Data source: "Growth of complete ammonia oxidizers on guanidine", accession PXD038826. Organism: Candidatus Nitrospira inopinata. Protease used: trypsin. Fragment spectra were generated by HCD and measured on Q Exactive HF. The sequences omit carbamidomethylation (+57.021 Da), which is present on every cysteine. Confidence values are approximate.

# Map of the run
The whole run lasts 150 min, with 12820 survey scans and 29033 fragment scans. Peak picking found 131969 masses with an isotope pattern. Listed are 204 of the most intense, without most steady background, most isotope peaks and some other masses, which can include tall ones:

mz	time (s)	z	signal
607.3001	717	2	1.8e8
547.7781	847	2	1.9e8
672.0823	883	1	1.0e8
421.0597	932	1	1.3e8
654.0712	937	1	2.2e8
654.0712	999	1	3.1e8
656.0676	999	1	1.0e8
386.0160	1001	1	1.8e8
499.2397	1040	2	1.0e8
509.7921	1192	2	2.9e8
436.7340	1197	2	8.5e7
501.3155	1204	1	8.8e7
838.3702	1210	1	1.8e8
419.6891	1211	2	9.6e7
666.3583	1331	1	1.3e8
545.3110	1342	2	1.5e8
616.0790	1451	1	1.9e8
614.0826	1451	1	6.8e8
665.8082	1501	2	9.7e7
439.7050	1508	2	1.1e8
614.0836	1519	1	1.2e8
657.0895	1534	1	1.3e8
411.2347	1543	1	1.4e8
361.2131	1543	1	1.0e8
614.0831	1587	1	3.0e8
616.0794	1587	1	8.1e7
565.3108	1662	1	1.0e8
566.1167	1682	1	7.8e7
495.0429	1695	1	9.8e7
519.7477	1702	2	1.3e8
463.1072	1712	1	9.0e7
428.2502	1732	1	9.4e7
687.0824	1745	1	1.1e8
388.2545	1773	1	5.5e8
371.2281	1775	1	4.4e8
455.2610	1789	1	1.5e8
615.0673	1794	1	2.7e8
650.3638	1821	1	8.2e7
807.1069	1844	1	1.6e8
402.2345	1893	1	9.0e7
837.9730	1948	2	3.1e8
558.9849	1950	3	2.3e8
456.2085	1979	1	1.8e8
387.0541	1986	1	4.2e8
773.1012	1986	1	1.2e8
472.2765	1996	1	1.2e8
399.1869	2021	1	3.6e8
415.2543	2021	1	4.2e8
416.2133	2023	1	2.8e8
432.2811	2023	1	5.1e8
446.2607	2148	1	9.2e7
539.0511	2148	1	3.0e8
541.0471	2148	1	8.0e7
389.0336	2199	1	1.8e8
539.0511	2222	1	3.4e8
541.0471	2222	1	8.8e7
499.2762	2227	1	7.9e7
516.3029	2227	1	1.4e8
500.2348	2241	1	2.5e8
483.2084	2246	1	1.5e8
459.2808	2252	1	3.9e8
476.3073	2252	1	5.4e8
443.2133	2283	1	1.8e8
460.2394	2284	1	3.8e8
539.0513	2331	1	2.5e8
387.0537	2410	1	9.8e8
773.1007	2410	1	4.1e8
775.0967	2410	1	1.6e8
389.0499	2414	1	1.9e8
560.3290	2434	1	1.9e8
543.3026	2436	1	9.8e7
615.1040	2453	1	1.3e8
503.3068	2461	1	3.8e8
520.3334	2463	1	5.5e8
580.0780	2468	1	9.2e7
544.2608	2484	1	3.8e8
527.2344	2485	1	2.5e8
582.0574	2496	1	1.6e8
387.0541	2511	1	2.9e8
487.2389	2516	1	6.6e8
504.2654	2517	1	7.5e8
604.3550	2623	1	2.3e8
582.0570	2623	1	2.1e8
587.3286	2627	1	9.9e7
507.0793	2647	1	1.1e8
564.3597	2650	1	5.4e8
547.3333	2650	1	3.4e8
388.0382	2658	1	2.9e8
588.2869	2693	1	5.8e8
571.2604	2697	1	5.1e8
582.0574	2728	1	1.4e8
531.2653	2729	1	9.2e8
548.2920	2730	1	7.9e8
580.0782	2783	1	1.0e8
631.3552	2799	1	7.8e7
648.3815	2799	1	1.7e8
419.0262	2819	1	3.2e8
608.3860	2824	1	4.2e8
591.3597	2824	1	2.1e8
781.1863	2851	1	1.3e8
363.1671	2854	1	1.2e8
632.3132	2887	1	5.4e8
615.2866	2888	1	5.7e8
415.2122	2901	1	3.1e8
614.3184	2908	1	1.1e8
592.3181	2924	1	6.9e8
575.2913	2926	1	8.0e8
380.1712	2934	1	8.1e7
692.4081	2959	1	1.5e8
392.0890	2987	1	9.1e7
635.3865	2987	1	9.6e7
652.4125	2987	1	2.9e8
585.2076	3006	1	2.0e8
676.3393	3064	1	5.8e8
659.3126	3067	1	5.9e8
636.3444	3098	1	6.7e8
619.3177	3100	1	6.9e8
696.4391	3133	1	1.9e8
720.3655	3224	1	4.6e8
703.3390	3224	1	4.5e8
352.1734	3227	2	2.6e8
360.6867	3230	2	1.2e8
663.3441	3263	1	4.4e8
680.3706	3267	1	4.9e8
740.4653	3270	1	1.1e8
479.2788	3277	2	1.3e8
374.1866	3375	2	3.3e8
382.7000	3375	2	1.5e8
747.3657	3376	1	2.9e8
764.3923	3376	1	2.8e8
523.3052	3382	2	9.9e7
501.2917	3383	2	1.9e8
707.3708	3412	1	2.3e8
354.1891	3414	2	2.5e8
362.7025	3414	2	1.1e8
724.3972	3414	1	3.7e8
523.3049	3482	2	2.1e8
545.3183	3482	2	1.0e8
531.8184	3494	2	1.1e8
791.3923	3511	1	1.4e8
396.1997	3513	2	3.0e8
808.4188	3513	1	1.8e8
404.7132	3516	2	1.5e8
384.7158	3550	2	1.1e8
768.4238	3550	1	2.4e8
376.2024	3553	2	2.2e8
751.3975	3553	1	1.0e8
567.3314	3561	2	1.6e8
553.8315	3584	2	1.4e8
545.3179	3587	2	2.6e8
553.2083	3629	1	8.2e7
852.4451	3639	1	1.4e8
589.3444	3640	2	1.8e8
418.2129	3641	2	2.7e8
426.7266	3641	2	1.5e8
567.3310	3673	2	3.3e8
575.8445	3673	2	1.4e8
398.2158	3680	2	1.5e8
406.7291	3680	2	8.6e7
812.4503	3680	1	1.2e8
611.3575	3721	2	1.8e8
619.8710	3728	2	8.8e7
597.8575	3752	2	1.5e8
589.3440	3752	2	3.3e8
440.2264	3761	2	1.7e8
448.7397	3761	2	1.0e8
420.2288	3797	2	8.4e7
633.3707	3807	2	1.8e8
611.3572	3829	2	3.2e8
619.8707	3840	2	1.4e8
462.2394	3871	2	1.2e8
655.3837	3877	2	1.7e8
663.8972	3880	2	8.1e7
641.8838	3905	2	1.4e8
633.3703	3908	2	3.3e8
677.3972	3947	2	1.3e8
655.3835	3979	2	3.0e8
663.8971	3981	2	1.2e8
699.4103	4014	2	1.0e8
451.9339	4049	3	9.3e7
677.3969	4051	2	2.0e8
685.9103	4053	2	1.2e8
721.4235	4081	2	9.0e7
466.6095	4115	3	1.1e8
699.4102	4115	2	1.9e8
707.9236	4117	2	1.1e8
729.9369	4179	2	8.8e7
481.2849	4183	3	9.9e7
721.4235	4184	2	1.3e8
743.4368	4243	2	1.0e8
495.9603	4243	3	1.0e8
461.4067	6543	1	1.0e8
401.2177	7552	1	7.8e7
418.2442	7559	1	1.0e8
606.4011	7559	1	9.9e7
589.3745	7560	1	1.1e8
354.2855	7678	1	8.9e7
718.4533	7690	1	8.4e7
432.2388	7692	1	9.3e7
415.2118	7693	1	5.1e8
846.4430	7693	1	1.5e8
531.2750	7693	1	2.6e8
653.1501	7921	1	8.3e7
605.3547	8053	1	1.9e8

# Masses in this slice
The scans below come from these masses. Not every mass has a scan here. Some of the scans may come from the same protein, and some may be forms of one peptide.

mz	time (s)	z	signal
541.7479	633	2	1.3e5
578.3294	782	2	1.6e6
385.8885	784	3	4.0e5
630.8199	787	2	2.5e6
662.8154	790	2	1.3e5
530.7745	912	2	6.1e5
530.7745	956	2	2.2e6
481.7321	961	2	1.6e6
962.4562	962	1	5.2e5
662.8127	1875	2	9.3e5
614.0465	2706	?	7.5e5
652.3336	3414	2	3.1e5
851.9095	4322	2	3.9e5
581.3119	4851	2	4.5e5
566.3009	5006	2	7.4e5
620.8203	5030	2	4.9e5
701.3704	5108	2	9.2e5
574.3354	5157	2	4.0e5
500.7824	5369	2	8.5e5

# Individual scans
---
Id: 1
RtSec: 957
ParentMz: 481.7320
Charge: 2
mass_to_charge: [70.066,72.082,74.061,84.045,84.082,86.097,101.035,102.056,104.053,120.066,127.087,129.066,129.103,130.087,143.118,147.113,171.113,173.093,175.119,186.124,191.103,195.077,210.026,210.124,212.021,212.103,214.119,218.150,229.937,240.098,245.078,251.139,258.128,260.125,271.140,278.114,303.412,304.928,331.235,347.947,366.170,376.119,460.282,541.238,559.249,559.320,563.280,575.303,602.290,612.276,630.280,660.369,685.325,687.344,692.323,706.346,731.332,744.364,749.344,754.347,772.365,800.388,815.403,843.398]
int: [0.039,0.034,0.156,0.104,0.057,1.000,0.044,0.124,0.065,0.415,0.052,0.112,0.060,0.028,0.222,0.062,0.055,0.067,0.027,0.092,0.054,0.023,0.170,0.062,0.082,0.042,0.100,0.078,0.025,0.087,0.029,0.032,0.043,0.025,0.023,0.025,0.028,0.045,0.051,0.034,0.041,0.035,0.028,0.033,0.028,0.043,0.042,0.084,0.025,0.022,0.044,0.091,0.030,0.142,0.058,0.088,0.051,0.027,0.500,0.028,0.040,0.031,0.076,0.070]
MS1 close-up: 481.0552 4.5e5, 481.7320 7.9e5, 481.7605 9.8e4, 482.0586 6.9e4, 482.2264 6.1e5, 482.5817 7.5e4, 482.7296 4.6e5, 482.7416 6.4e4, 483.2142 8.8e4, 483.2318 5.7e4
Marked peaks: y1 +T = 120.066 | y2 +A = 191.103 | y5 +RES = 563.280 | y6 +E = 692.323 | y7 +G = 749.344 | b1 +(carb)-G = 101.035 | b2 +I = 214.119 | b3 +G = 271.140 | b6 +ERE = 685.325 | b7 +S = 772.365 | b8 +A = 843.398 | y1-H2O = 102.056 | y2-H2O = 173.093 | y3-H2O = 260.125 | y7-H2O = 731.332 | y7-H2O^2 = 366.170 | b7-H2O = 754.347 | a2 = 186.124 | a7 = 744.364 | a8 = 815.403 | internal IG-CO = 143.118 | internal IG = 171.113 | imm(T) = 74.061 | imm(E-H2O) = 84.045 | imm(L/I) = 86.097
Candidate: (carb)-GIGERESAT
How sure: 0.85
Protein: Putative Response regulator (NITINOP_2561, A0A0S4KVX9, Candidatus Nitrospira)

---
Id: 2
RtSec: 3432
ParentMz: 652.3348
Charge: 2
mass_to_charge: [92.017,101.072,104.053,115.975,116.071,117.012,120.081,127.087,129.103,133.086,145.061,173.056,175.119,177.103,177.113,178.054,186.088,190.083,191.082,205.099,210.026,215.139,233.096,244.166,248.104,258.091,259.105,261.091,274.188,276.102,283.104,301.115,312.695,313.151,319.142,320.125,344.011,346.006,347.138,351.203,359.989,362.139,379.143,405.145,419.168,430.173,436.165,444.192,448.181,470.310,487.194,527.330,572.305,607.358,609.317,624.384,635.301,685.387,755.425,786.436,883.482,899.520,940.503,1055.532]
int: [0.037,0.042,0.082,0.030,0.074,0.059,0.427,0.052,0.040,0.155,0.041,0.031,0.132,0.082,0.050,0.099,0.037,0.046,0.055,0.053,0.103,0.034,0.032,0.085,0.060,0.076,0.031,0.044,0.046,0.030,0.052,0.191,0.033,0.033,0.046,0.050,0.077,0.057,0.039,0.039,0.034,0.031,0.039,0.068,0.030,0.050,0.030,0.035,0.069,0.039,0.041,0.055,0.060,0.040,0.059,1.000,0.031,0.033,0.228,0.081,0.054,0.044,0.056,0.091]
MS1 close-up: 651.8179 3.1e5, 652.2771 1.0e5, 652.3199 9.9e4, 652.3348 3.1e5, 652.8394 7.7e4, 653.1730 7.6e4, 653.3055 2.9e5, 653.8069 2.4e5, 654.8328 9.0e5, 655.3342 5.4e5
Marked peaks: y2 +PK = 244.166 | y5 +AEQ = 572.305 | y6 +I = 685.387 | y7 +T = 786.436 | y8 +L = 899.520 | b1 +(carb)-T = 145.061 | b2 +M = 276.102 | b3 +E = 405.145 | y1-H2O = 129.103 | b2-H2O = 258.091 | a2 = 248.104 | imm(Q) = 101.072 | imm(M) = 104.053
Candidate: (carb)-TMELTIAEQPK
How sure: 0.40
Protein: Protease DegQ (degQ, A0A0S4KXK0, Candidatus Nitrospira), if the peptide is right

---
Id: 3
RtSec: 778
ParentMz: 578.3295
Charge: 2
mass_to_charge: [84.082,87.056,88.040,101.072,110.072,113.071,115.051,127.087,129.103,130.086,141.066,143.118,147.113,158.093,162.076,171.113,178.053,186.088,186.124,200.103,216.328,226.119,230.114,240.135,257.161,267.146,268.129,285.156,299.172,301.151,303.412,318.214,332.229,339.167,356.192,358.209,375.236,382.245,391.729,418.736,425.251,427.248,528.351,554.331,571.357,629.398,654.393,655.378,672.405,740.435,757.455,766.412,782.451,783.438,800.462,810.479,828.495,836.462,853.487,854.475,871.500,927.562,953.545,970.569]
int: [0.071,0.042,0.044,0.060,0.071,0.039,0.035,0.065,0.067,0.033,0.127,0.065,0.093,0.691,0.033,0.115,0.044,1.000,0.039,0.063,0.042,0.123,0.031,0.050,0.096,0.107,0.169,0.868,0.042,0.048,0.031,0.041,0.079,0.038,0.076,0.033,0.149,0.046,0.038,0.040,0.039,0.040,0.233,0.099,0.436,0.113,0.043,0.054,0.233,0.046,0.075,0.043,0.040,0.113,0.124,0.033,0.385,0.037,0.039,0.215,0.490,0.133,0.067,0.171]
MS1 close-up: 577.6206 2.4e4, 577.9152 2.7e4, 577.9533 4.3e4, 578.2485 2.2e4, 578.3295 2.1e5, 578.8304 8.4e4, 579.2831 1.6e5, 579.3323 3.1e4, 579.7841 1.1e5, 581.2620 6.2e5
Marked peaks: y1 +K = 147.113 | y2 +K(carb) = 318.214 | y3 +G = 375.236 | y5 +PV = 571.357 | y6 +T = 672.405 | y7 +Q = 800.462 | y8 +A = 871.500 | y9 +V = 970.569 | b2 +NA = 186.088 | b3 +V = 285.156 | b4 +A = 356.192 | y1-H2O = 129.103 | y1-NH3 = 130.086 | y3-NH3 = 358.209 | y5-NH3 = 554.331 | y6-H2O = 654.393 | y6-NH3 = 655.378 | y7-H2O = 782.451 | y7-NH3 = 783.438 | y7-H2O^2 = 391.729 | y8-H2O = 853.487 | y8-NH3 = 854.475 | y8-H2O^2 = 427.248 | y9-NH3 = 953.545 | b3-H2O = 267.146 | b3-NH3 = 268.129 | b4-NH3 = 339.167 | a1 = 87.056 | a2 = 158.093 | a3 = 257.161 | internal AV-CO = 143.118 | internal AV = 171.113 | internal AQ = 200.103 | internal QT = 230.114 | internal VAQ = 299.172 | internal AQT = 301.151 | internal PVGK(carb) = 425.251 | imm(K-NH3) = 84.082 | imm(Q) = 101.072
Candidate: NAVAQTPVGK(carb)K
How sure: 0.90
Protein: Protease DegQ (degQ, A0A0S4KXK0, Candidatus Nitrospira)

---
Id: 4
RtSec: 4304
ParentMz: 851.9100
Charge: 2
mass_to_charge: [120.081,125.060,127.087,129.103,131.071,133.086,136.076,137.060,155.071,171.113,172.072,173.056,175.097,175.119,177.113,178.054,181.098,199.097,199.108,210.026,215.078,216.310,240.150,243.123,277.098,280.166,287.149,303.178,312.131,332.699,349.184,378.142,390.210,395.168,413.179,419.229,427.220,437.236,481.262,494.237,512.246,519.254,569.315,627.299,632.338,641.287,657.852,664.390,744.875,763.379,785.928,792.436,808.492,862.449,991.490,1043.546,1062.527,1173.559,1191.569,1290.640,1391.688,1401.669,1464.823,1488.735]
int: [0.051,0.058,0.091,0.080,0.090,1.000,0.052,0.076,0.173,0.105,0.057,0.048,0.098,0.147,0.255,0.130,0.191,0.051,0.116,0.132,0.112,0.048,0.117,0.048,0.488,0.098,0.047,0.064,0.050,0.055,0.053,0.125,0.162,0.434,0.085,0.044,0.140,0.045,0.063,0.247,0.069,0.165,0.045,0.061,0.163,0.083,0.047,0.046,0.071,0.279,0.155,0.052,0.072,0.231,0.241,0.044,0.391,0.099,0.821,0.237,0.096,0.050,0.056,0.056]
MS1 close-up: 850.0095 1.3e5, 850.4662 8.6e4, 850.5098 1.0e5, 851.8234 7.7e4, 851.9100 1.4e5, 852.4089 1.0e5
Marked peaks: y1 +R = 175.119 | y3 +GA = 303.178 | y4 +S = 390.210 | y5 +E = 519.254 | y6 +L = 632.338 | y7 +M = 763.379 | y8 +V = 862.449 | y9 +E = 991.490 | y10 +A = 1062.527 | y11 +E = 1191.569 | y12 +V = 1290.640 | y13 +T = 1391.688 | y14 +P = 1488.735 | y14^2 = 744.875 | b2 +(carb)-GN = 215.078 | b3 +P = 312.131 | b4 +T = 413.179 | b5 +V = 512.246 | b6 +E = 641.287 | y11-H2O = 1173.559 | b4-H2O = 395.168 | b5-H2O = 494.237 | internal PT-CO = 171.113 | internal PT-H2O = 181.098 | internal PT = 199.108 | internal PTVE = 427.220 | internal PTVEAE = 627.299
Candidate: (carb)-GNPTVEAEVMLESGAR
How sure: 0.85
Protein: Enolase (eno, A0A0S4L042, Candidatus Nitrospira)

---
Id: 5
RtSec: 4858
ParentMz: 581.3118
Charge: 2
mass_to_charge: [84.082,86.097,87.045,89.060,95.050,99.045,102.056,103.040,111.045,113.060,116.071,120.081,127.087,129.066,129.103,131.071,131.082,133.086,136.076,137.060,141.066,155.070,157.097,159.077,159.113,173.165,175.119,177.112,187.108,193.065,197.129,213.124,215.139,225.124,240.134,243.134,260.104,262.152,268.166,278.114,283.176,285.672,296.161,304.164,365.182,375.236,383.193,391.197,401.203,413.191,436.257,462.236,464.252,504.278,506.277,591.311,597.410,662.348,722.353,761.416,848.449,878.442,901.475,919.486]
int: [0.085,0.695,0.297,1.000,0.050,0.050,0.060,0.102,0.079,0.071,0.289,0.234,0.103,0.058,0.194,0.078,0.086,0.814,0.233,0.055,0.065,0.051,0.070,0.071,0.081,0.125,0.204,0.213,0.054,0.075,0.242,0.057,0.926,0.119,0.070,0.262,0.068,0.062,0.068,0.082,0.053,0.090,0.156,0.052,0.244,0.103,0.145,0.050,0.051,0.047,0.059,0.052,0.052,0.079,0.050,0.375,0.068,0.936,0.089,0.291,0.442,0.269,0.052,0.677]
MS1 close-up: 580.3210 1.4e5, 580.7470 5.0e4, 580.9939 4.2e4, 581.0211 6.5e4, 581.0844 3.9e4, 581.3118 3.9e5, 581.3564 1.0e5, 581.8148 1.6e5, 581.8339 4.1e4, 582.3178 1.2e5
Marked peaks: y1 +R = 175.119 | y2 +S = 262.152 | y3 +L = 375.236 | y4 +E = 504.278 | y5 +S = 591.311 | y5^2 = 296.161 | y6 +A = 662.348 | y7 +V = 761.416 | y8 +S = 848.449 | y9 +A = 919.486 | b2 +EI = 243.134 | b4 +AS = 401.203 | y9-H2O = 901.475 | b2-H2O = 225.124 | b4-H2O = 383.193 | a1 = 102.056 | a2 = 215.139 | internal AS-CO = 131.082 | internal AS-H2O = 141.066 | internal AS = 159.077 | internal SV-CO = 159.113 | internal SV = 187.108 | imm(L/I) = 86.097
Candidate: EIASVASELSR
How sure: 0.99
Protein: Putative Response regulator (NITINOP_2561, A0A0S4KVX9, Candidatus Nitrospira)

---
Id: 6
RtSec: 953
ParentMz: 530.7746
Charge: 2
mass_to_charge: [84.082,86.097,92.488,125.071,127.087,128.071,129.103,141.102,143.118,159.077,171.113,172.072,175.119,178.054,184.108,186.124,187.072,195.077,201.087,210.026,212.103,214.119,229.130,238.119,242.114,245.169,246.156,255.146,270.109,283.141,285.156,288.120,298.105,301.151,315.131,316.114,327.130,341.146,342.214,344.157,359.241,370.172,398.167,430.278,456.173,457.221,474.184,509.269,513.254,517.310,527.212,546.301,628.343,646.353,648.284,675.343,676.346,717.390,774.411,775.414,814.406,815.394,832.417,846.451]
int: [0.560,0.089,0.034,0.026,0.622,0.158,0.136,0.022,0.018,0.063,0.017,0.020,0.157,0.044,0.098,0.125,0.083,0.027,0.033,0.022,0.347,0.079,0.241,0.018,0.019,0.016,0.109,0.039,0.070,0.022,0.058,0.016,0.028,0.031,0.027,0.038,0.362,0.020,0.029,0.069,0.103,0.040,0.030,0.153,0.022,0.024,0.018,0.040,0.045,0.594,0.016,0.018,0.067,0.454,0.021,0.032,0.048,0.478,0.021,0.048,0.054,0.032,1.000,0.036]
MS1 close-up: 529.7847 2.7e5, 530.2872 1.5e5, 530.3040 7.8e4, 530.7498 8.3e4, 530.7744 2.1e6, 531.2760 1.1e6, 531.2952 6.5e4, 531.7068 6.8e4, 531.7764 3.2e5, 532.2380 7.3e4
Marked peaks: y1 +R = 175.119 | y2 +A = 246.156 | y3 +L = 359.241 | y4 +A = 430.278 | y5 +S = 517.310 | y6 +E = 646.353 | y7 +A = 717.390 | y8 +D = 832.417 | b2 +GK(carb) = 229.130 | b3 +D = 344.157 | b8 = 815.394 | y3-NH3 = 342.214 | y6-H2O = 628.343 | y8-H2O = 814.406 | b2-NH3 = 212.103 | b3-NH3 = 327.130 | b4-NH3 = 398.167 | b5-NH3 = 527.212 | internal SA = 159.077 | internal DA = 187.072 | internal AE = 201.087 | internal AES-H2O = 270.109 | internal AES = 288.120 | internal DAE-H2O = 298.105 | internal DAE = 316.114 | imm(L/I) = 86.097
Candidate: GK(carb)DAESALAR
How sure: 0.80
Runners-up: (carb)-GKDAESALAR (0.10)
Protein: Putative Response regulator (NITINOP_2561, A0A0S4KVX9, Candidatus Nitrospira)

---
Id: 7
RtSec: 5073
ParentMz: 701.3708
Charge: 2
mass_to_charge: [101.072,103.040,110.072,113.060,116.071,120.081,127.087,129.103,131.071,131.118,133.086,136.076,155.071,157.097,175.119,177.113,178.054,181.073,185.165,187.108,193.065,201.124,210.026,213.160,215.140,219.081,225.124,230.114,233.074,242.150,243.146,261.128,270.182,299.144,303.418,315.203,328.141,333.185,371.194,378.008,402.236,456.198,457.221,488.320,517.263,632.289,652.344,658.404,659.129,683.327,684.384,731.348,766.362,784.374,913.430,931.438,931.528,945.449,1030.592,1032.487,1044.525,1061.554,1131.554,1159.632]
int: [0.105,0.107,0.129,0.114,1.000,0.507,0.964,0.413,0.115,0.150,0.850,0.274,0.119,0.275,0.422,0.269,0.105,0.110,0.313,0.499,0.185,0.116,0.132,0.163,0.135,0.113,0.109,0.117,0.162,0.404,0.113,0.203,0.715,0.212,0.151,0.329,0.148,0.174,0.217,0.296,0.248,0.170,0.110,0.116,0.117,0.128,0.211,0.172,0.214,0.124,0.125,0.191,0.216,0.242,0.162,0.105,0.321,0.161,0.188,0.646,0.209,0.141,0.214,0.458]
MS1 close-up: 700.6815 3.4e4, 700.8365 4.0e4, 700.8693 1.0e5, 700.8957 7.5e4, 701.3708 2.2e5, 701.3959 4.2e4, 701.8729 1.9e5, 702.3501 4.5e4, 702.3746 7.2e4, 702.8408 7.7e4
Marked peaks: y3 +PAK = 315.203 | y4 +S = 402.236 | y5 +D = 517.263 | y6 +D = 632.289 | y9 +DVV = 945.449 | y10 +S = 1032.487 | y11 +V = 1131.554 | b2 +GV = 157.097 | b3 +L = 270.182 | y2-NH3 = 201.124 | a2 = 129.103
Candidate: GVLVSDVVDDSPAK isolated at M+1
How sure: 0.99
Protein: Protease DegQ (degQ, A0A0S4KXK0, Candidatus Nitrospira)

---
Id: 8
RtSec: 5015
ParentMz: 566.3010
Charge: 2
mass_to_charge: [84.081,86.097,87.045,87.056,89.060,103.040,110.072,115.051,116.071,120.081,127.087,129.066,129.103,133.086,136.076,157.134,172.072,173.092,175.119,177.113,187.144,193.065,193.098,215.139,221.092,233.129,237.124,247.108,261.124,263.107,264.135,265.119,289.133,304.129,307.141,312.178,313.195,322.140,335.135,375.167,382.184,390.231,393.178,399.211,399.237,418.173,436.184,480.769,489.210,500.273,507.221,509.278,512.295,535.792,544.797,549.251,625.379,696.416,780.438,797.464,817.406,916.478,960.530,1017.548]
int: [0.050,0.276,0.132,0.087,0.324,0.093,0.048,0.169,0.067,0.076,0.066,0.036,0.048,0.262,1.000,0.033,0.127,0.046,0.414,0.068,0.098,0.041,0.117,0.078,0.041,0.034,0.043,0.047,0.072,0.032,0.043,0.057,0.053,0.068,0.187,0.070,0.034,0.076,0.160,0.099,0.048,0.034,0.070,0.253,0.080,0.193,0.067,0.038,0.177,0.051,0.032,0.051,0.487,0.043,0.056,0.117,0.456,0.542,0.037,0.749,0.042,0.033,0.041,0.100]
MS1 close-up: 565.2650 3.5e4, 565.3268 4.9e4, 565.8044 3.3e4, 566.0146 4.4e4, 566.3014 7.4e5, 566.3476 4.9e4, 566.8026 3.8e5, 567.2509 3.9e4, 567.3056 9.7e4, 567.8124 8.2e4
Marked peaks: y1 +R = 175.119 | y2 +H = 312.178 | y3 +S = 399.211 | y4 +I = 512.295 | y5 +I = 625.379 | y5^2 = 313.195 | y6 +A = 696.416 | y7 +T = 797.464 | y7^2 = 399.237 | y8 +Y = 960.530 | y8^2 = 480.769 | y9 +G = 1017.548 | y9^2 = 509.278 | b1 +(carb)-A = 115.051 | b2 +G = 172.072 | b3 +Y = 335.135 | b4 +T = 436.184 | b5 +A = 507.221 | y3-NH3 = 382.184 | y7-NH3 = 780.438 | y7-H2O^2 = 390.231 | y9-H2O^2 = 500.273 | b4-H2O = 418.173 | b5-H2O = 489.210 | a1 = 87.056 | a3 = 307.141 | internal TA = 173.092 | internal GY-CO = 193.098 | internal GY = 221.092 | internal YT-CO = 237.124 | internal YT-H2O = 247.108 | internal YT = 265.119 | internal GYT-H2O = 304.129 | internal GYT = 322.140 | internal GYTA = 393.178 | imm(L/I) = 86.097 | imm(H) = 110.072 | imm(Y) = 136.076
Candidate: (carb)-AGYTAIISHR
How sure: 0.90
Protein: Enolase (eno, A0A0S4L042, Candidatus Nitrospira)

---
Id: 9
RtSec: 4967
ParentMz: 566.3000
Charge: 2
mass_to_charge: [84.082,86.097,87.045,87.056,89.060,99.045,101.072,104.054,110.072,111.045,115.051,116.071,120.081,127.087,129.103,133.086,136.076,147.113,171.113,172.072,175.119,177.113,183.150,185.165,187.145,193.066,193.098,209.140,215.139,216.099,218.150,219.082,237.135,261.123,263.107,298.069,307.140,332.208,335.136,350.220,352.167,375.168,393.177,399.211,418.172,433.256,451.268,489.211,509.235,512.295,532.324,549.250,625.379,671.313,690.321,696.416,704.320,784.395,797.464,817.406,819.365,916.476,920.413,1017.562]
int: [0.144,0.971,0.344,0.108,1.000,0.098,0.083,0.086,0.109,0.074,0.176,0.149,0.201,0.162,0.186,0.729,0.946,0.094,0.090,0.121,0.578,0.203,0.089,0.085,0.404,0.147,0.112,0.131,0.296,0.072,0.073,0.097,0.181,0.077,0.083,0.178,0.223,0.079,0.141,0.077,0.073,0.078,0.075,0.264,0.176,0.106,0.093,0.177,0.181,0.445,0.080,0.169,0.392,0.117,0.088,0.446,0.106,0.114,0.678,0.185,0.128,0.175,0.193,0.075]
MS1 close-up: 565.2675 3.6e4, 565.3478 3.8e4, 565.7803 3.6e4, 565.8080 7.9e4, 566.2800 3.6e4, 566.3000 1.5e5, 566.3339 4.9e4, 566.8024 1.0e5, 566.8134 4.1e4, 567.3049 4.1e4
Same precursor as scan 8. Shared peaks include scan 8's b2, b3, y1, y3, y4, y5, y6 and y7.
Marked peaks: y1 +R = 175.119 | y3 +SH = 399.211 | y4 +I = 512.295 | y5 +I = 625.379 | y6 +A = 696.416 | y7 +T = 797.464 | b1 +(carb)-A = 115.051 | b2 +G = 172.072 | b3 +Y = 335.136 | b4-H2O = 418.172 | b5-H2O = 489.211 | a1 = 87.056 | a3 = 307.140 | internal GYTA = 393.177 | internal IISH = 451.268 | imm(L/I) = 86.097 | imm(H) = 110.072 | imm(Y) = 136.076
Candidate: (carb)-AGYTAIISHR
How sure: 0.85
Protein: Enolase (eno, A0A0S4L042, Candidatus Nitrospira)

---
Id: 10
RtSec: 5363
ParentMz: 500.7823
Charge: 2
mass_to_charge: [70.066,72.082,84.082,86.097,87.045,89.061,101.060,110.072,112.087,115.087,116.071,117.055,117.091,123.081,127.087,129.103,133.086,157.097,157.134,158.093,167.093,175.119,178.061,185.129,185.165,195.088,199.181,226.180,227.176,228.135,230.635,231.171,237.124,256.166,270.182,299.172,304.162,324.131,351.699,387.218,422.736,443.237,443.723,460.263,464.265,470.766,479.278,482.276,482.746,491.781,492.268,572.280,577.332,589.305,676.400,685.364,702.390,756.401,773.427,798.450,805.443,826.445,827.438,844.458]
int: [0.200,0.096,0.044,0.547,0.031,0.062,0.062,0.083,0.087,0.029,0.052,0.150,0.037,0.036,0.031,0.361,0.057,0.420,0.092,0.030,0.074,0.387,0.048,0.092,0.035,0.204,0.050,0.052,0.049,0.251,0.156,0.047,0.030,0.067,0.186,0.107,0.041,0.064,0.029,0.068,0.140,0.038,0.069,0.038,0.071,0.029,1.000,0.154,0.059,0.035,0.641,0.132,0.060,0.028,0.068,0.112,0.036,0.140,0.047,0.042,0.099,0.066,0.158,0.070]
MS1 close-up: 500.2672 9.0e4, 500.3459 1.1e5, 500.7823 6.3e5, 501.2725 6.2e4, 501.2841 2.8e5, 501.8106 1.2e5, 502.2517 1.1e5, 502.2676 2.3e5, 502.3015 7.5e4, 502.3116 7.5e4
Marked peaks: y1 +R = 175.119 | y2 +E = 304.162 | y3 +R = 460.263 | y4 +E = 589.305 | y5 +L = 702.390 | y5^2 = 351.699 | y6 +A = 773.427 | y6^2 = 387.218 | y7 +A = 844.458 | y7^2 = 422.736 | b1 +(carb)-L = 157.097 | b2 +A = 228.135 | b3 +A = 299.172 | b7 = 826.445 | y1-NH3 = 158.093 | y3-NH3 = 443.237 | y4-NH3 = 572.280 | y5-NH3 = 685.364 | y6-NH3 = 756.401 | y7-NH3 = 827.438 | a1 = 129.103 | a7 = 798.450 | precursor-H2O^2 = 491.781 | precursor-NH3^2 = 492.268 | internal AL-CO = 157.134 | internal AL = 185.129 | internal AAL = 256.166 | imm(L/I) = 86.097 | imm(R-NH3) = 112.087
Candidate: (carb)-LAALERER
How sure: 0.90
Protein: Putative Outer membrane protein, OmpA/MotB family (NITINOP_3176, A0A0S4L0I5, Candidatus Nitrospira)

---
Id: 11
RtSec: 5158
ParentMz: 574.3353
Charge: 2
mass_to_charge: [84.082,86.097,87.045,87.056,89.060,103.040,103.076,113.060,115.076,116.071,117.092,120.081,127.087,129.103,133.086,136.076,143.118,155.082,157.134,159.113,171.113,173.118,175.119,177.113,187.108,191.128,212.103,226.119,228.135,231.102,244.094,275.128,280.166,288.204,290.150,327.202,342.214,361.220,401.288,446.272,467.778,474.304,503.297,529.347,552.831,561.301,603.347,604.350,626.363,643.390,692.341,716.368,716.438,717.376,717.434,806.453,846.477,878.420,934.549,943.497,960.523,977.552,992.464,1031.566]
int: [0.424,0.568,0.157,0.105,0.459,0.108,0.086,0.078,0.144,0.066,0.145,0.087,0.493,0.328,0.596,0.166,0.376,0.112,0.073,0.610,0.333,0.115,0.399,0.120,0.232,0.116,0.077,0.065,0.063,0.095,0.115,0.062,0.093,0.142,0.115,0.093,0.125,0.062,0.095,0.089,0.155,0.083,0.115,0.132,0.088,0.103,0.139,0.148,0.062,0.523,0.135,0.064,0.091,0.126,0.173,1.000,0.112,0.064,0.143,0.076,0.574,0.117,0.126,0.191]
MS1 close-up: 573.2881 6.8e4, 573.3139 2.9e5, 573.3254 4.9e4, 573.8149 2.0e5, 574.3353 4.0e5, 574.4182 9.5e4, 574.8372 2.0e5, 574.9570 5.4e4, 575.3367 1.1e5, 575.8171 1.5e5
Marked peaks: y1 +R = 175.119 | y2 +L = 288.204 | y3 +L = 401.288 | y4 +Q = 529.347 | y5 +N = 643.390 | y6 +Y = 806.453 | y7 +K = 934.549 | y7^2 = 467.778 | y8^2 +A = 503.297 | b3 +(carb)-VAK = 342.214 | y5-NH3 = 626.363 | imm(K-NH3) = 84.082 | imm(L/I) = 86.097 | imm(N) = 87.056 | imm(Y) = 136.076
Candidate: (carb)-VAKYNQLLR
How sure: 0.65
Runners-up: VAK(carb)YNQLLR (0.20)
Protein: Enolase (eno, A0A0S4L042, Candidatus Nitrospira)

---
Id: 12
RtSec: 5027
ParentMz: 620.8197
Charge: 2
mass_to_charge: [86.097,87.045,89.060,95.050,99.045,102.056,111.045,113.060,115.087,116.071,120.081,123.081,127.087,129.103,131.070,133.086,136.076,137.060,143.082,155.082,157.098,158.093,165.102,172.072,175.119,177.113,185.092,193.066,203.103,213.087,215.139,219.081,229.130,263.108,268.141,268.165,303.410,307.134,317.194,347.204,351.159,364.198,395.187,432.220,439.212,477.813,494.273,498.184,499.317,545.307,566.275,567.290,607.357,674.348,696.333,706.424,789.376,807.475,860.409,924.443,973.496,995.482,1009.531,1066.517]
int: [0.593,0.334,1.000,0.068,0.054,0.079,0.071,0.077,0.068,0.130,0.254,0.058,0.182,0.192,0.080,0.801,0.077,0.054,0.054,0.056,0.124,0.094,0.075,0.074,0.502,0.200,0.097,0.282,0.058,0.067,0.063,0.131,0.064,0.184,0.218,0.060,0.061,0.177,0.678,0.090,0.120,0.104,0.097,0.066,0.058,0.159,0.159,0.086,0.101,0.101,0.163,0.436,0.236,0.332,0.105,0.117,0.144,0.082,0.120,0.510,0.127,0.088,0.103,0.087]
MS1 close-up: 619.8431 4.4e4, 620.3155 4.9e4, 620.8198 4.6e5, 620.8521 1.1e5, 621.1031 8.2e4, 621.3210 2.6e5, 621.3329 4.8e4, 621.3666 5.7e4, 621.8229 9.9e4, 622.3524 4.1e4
Marked peaks: y1 +R = 175.119 | y3 +AA = 317.194 | y4 +D = 432.220 | y5 +L = 545.307 | y6 +E = 674.348 | y7 +D = 789.376 | y7^2 = 395.187 | y8 +A = 860.409 | y9 +L = 973.496 | b2 +(pyro)-QR = 268.141 | b5 +LAD = 567.290 | b6 +E = 696.333 | b8 +LD = 924.443 | b9 +A = 995.482 | b10 +A = 1066.517 | y1-NH3 = 158.093 | y2-NH3 = 229.130 | b3-NH3 = 364.198 | imm(L/I) = 86.097 | imm(E) = 102.056
Candidate: (pyro)-QRLADELDAAR
How sure: 0.99
Protein: Putative Outer membrane protein, OmpA/MotB family (NITINOP_3176, A0A0S4L0I5, Candidatus Nitrospira)

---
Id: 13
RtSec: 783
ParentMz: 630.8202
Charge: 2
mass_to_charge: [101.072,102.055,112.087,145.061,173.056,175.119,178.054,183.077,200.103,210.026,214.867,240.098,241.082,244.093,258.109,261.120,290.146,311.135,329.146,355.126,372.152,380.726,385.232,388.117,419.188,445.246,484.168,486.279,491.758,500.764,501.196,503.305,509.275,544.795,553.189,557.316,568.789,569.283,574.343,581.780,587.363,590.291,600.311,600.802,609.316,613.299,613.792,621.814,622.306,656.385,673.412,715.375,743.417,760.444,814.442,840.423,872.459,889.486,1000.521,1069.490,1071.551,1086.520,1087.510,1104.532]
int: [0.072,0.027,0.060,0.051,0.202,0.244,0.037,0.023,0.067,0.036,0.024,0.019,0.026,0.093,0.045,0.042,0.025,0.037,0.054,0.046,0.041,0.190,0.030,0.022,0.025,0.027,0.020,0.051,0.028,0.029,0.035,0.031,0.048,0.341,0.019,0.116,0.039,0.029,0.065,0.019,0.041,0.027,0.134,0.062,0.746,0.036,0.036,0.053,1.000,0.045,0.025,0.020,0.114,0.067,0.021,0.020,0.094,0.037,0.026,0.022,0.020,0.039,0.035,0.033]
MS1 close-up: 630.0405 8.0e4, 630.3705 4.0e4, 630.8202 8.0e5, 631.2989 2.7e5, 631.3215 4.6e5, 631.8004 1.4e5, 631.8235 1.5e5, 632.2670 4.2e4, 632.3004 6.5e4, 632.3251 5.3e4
Marked peaks: y1 +R = 175.119 | y4 +TAR = 503.305 | y5 +A = 574.343 | y6 +V = 673.412 | y7 +S = 760.444 | y7^2 = 380.726 | y8 +E = 889.486 | y8^2 = 445.246 | y9^2 +Q = 509.275 | y10^2 +A = 544.795 | b1 +(carb)-E = 173.056 | b2 +A = 244.093 | b3 +Q = 372.152 | b4 +E = 501.196 | b10 = 1086.520 | y3-NH3 = 385.232 | y4-NH3 = 486.279 | y5-NH3 = 557.316 | y6-NH3 = 656.385 | y7-NH3 = 743.417 | y8-NH3 = 872.459 | y9-NH3 = 1000.521 | y9-NH3^2 = 500.764 | y10-NH3 = 1071.551 | b3-NH3 = 355.126 | b4-NH3 = 484.168 | b10-NH3 = 1069.490 | a1 = 145.061 | precursor-H2O^2 = 621.814 | precursor-NH3^2 = 622.306 | internal AQ = 200.103 | internal QE-H2O = 240.098 | internal QE = 258.109 | internal AQE-H2O = 311.135 | internal AQE = 329.146 | imm(Q) = 101.072 | imm(E) = 102.055 | imm(R-NH3) = 112.087
Candidate: (carb)-EAQESVATARR
How sure: 0.90
Protein: Putative Response regulator (NITINOP_2561, A0A0S4KVX9, Candidatus Nitrospira)

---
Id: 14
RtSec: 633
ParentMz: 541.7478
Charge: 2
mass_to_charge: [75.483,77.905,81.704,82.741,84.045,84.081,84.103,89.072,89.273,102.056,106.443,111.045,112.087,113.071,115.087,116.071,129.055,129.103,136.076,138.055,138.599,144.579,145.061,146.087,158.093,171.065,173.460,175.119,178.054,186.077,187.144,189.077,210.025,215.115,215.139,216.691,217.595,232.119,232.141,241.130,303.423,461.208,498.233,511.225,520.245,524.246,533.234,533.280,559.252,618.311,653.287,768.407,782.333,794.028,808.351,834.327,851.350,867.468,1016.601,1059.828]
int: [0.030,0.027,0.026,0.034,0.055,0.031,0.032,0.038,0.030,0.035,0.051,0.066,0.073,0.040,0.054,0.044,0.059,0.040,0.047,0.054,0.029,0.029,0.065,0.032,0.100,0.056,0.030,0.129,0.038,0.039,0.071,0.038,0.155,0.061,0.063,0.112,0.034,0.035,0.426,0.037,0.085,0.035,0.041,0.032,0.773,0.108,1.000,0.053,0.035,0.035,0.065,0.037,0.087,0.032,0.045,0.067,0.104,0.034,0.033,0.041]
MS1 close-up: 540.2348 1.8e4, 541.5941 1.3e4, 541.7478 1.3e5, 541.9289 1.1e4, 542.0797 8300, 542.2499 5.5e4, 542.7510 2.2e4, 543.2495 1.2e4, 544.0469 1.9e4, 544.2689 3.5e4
Marked peaks: y1 +R = 175.119 | y2 +G = 232.141 | y4 +YE = 524.246 | y5 +E = 653.287 | y6 +E = 782.333 | b1 +(carb)-T = 145.061 | b4 +REE = 559.252 | b6 +YE = 851.350 | y1-NH3 = 158.093 | y2-NH3 = 215.115 | y7-NH3^2 = 461.208 | b6-NH3 = 834.327 | precursor-NH3^2 = 533.234 | imm(E-H2O) = 84.045 | imm(E) = 102.056 | imm(R-NH3) = 112.087 | imm(Y) = 136.076
Candidate: (carb)-TREEYEGR
How sure: 0.85
Protein: Putative Response regulator (NITINOP_2561, A0A0S4KVX9, Candidatus Nitrospira)

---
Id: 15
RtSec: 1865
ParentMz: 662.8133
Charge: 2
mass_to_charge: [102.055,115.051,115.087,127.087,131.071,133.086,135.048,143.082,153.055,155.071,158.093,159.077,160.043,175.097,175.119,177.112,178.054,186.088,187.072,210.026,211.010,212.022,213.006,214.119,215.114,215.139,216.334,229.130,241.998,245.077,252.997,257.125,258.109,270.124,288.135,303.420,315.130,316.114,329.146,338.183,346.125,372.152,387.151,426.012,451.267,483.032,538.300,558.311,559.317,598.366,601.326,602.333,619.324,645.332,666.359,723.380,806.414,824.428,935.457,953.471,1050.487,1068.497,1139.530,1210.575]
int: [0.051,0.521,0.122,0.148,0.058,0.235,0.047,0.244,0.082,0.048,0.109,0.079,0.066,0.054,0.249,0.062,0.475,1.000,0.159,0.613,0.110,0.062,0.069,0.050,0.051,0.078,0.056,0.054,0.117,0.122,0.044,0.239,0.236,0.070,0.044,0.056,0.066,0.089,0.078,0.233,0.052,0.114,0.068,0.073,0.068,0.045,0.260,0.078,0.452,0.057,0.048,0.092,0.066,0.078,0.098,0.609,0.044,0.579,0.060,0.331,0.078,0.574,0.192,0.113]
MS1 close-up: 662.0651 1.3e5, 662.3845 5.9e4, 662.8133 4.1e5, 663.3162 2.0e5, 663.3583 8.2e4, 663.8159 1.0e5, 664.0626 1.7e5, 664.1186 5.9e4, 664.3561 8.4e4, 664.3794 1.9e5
Marked peaks: y1 +R = 175.119 | y2 +Y = 338.183 | y3 +L = 451.267 | y4 +S = 538.300 | y5 +Q = 666.359 | y6 +G = 723.380 | y7 +T = 824.428 | y8 +E = 953.471 | y9 +D = 1068.497 | y10 +A = 1139.530 | y11 +A = 1210.575 | b1 +(carb)-A = 115.051 | b2 +A = 186.088 | b3 +A = 257.125 | b4 +D = 372.152 | y7-H2O = 806.414 | y8-H2O = 935.457 | y9-H2O = 1050.487 | a2 = 158.093 | a3 = 229.130 | internal AA-CO = 115.087 | internal AA = 143.082 | internal TG = 159.077 | internal AD = 187.072 | internal DE = 245.077 | internal AAD = 258.109 | internal ADE = 316.114 | internal DET = 346.125 | internal AADE = 387.151 | imm(E) = 102.055
Candidate: (carb)-AAADETGQSLYR
How sure: 0.90
Protein: Enolase (eno, A0A0S4L042, Candidatus Nitrospira)

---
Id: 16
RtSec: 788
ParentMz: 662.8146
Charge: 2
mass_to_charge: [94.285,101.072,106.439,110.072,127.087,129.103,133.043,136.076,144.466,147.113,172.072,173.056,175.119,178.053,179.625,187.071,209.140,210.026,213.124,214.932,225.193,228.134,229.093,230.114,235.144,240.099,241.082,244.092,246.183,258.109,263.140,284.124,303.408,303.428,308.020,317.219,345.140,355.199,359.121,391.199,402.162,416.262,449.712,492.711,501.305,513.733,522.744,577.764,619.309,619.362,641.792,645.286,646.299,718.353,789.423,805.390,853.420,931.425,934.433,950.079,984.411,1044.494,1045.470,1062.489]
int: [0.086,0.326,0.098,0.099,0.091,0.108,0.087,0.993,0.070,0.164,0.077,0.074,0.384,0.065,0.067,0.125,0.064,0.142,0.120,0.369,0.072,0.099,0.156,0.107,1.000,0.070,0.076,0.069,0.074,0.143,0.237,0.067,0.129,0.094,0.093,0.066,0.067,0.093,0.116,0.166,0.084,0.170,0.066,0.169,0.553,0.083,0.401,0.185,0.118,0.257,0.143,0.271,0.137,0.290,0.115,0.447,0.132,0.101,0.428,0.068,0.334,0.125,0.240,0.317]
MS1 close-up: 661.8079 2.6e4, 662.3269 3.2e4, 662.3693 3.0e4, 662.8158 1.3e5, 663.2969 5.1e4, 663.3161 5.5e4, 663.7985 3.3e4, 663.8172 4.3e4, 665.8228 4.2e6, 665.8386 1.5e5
Marked peaks: y1 +K = 147.113 | y2 +V = 246.183 | y3 +A = 317.219 | y5 +PS = 501.305 | y7 +GC = 718.353 | y8 +S = 805.390 | y9 +E = 934.433 | y10 +Q = 1062.489 | b2 +YV = 263.140 | b3 +Q = 391.199 | y1-H2O = 129.103 | y10-NH3 = 1045.470 | y10-H2O^2 = 522.744 | a2 = 235.144 | internal VQ = 228.134 | internal QE-CO = 230.114 | internal QE-H2O = 240.099 | internal QE = 258.109 | internal QES = 345.140 | internal PSAV = 355.199 | internal QESG = 402.162 | imm(Q) = 101.072 | imm(C(cam)) = 133.043 | imm(Y) = 136.076
Candidate: YVQESGCPSAVK
How sure: 0.99
Protein: Putative Outer membrane protein, OmpA/MotB family (NITINOP_3176, A0A0S4L0I5, Candidatus Nitrospira)

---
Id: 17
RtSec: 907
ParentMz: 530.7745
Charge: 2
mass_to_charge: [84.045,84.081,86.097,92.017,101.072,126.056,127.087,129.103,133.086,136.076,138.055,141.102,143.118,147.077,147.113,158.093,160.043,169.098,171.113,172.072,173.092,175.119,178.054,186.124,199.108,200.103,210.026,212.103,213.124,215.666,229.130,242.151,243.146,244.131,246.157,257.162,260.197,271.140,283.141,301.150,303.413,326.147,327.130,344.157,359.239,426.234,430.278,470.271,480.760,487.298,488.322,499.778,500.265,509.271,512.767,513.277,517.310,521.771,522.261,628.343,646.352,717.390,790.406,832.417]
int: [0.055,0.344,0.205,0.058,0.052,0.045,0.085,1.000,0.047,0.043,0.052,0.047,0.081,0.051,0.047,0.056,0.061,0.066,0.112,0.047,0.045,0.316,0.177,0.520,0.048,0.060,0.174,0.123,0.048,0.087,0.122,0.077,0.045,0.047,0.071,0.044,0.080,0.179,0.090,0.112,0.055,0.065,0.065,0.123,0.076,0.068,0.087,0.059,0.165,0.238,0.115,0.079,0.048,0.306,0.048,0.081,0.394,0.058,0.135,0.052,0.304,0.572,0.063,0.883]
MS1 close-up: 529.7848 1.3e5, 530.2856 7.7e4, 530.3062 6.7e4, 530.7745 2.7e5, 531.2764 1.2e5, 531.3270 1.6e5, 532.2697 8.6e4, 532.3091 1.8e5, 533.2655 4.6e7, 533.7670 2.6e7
Marked peaks: y1 +R = 175.119 | y2 +A = 246.157 | y3 +L = 359.239 | y4 +A = 430.278 | y5 +S = 517.310 | y6 +E = 646.352 | y7 +A = 717.390 | y8 +D = 832.417 | y9^2 +K = 480.760 | b2 +(carb)-GK = 229.130 | b3 +D = 344.157 | y1-NH3 = 158.093 | y6-H2O = 628.343 | b2-NH3 = 212.103 | b3-H2O = 326.147 | b3-NH3 = 327.130 | precursor-H2O^2 = 521.771 | precursor-NH3^2 = 522.261 | internal KD = 244.131 | imm(E-H2O) = 84.045 | imm(K-NH3) = 84.081 | imm(L/I) = 86.097
Candidate: (carb)-GKDAESALAR
How sure: 0.75
Runners-up: GK(carb)DAESALAR (0.10)
Protein: Putative Response regulator (NITINOP_2561, A0A0S4KVX9, Candidatus Nitrospira)

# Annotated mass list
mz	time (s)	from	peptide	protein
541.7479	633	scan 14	(carb)-TREEYEGR	Putative Response regulator (A0A0S4KVX9)
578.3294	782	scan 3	NAVAQTPVGK(carb)K	degQ
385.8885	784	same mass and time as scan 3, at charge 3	NAVAQTPVGK(carb)K	degQ
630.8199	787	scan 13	(carb)-EAQESVATARR	Putative Response regulator (A0A0S4KVX9)
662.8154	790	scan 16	YVQESGCPSAVK	Putative Outer membrane protein, OmpA/MotB family (A0A0S4L0I5)
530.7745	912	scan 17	(carb)-GKDAESALAR (site uncertain)	Putative Response regulator (A0A0S4KVX9)
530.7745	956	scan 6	GK(carb)DAESALAR (site uncertain)	Putative Response regulator (A0A0S4KVX9)
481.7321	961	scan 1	(carb)-GIGERESAT	Putative Response regulator (A0A0S4KVX9)
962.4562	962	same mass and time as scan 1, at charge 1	(carb)-GIGERESAT	Putative Response regulator (A0A0S4KVX9)
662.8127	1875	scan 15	(carb)-AAADETGQSLYR	eno
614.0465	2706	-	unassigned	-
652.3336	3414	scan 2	(carb)-TMELTIAEQPK (only a guess)	degQ, if the peptide is right
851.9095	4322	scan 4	(carb)-GNPTVEAEVMLESGAR	eno
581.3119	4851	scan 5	EIASVASELSR	Putative Response regulator (A0A0S4KVX9)
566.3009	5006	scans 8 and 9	(carb)-AGYTAIISHR	eno
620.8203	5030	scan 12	(pyro)-QRLADELDAAR	Putative Outer membrane protein, OmpA/MotB family (A0A0S4L0I5)
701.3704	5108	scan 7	GVLVSDVVDDSPAK isolated at M+1	degQ
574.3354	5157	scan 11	(carb)-VAKYNQLLR (site uncertain)	eno
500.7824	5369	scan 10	(carb)-LAALERER	Putative Outer membrane protein, OmpA/MotB family (A0A0S4L0I5)

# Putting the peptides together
- Scans 1, 5, 6, 13, 14 and 17: 5 peptides of Putative Response regulator (NITINOP_2561, A0A0S4KVX9, Candidatus Nitrospira). These scans cover residues 263-273, 316-325, 364-371 and 426-445 of its 445 residues.
- Scans 3 and 7: 2 peptides of Protease DegQ (degQ, A0A0S4KXK0, Candidatus Nitrospira). These scans cover residues 331-344 and 370-380 of its 514 residues. Scan 2 may belong here too.
- Scans 4, 8, 9, 11 and 15: 4 peptides of Enolase (eno, A0A0S4L042, Candidatus Nitrospira). These scans cover residues 17-32, 121-132, 358-367 and 399-407 of its 428 residues.
- Scans 10, 12 and 16: 3 peptides of Putative Outer membrane protein, OmpA/MotB family (NITINOP_3176, A0A0S4L0I5, Candidatus Nitrospira). These scans cover residues 36-47 and 58-76 of its 304 residues.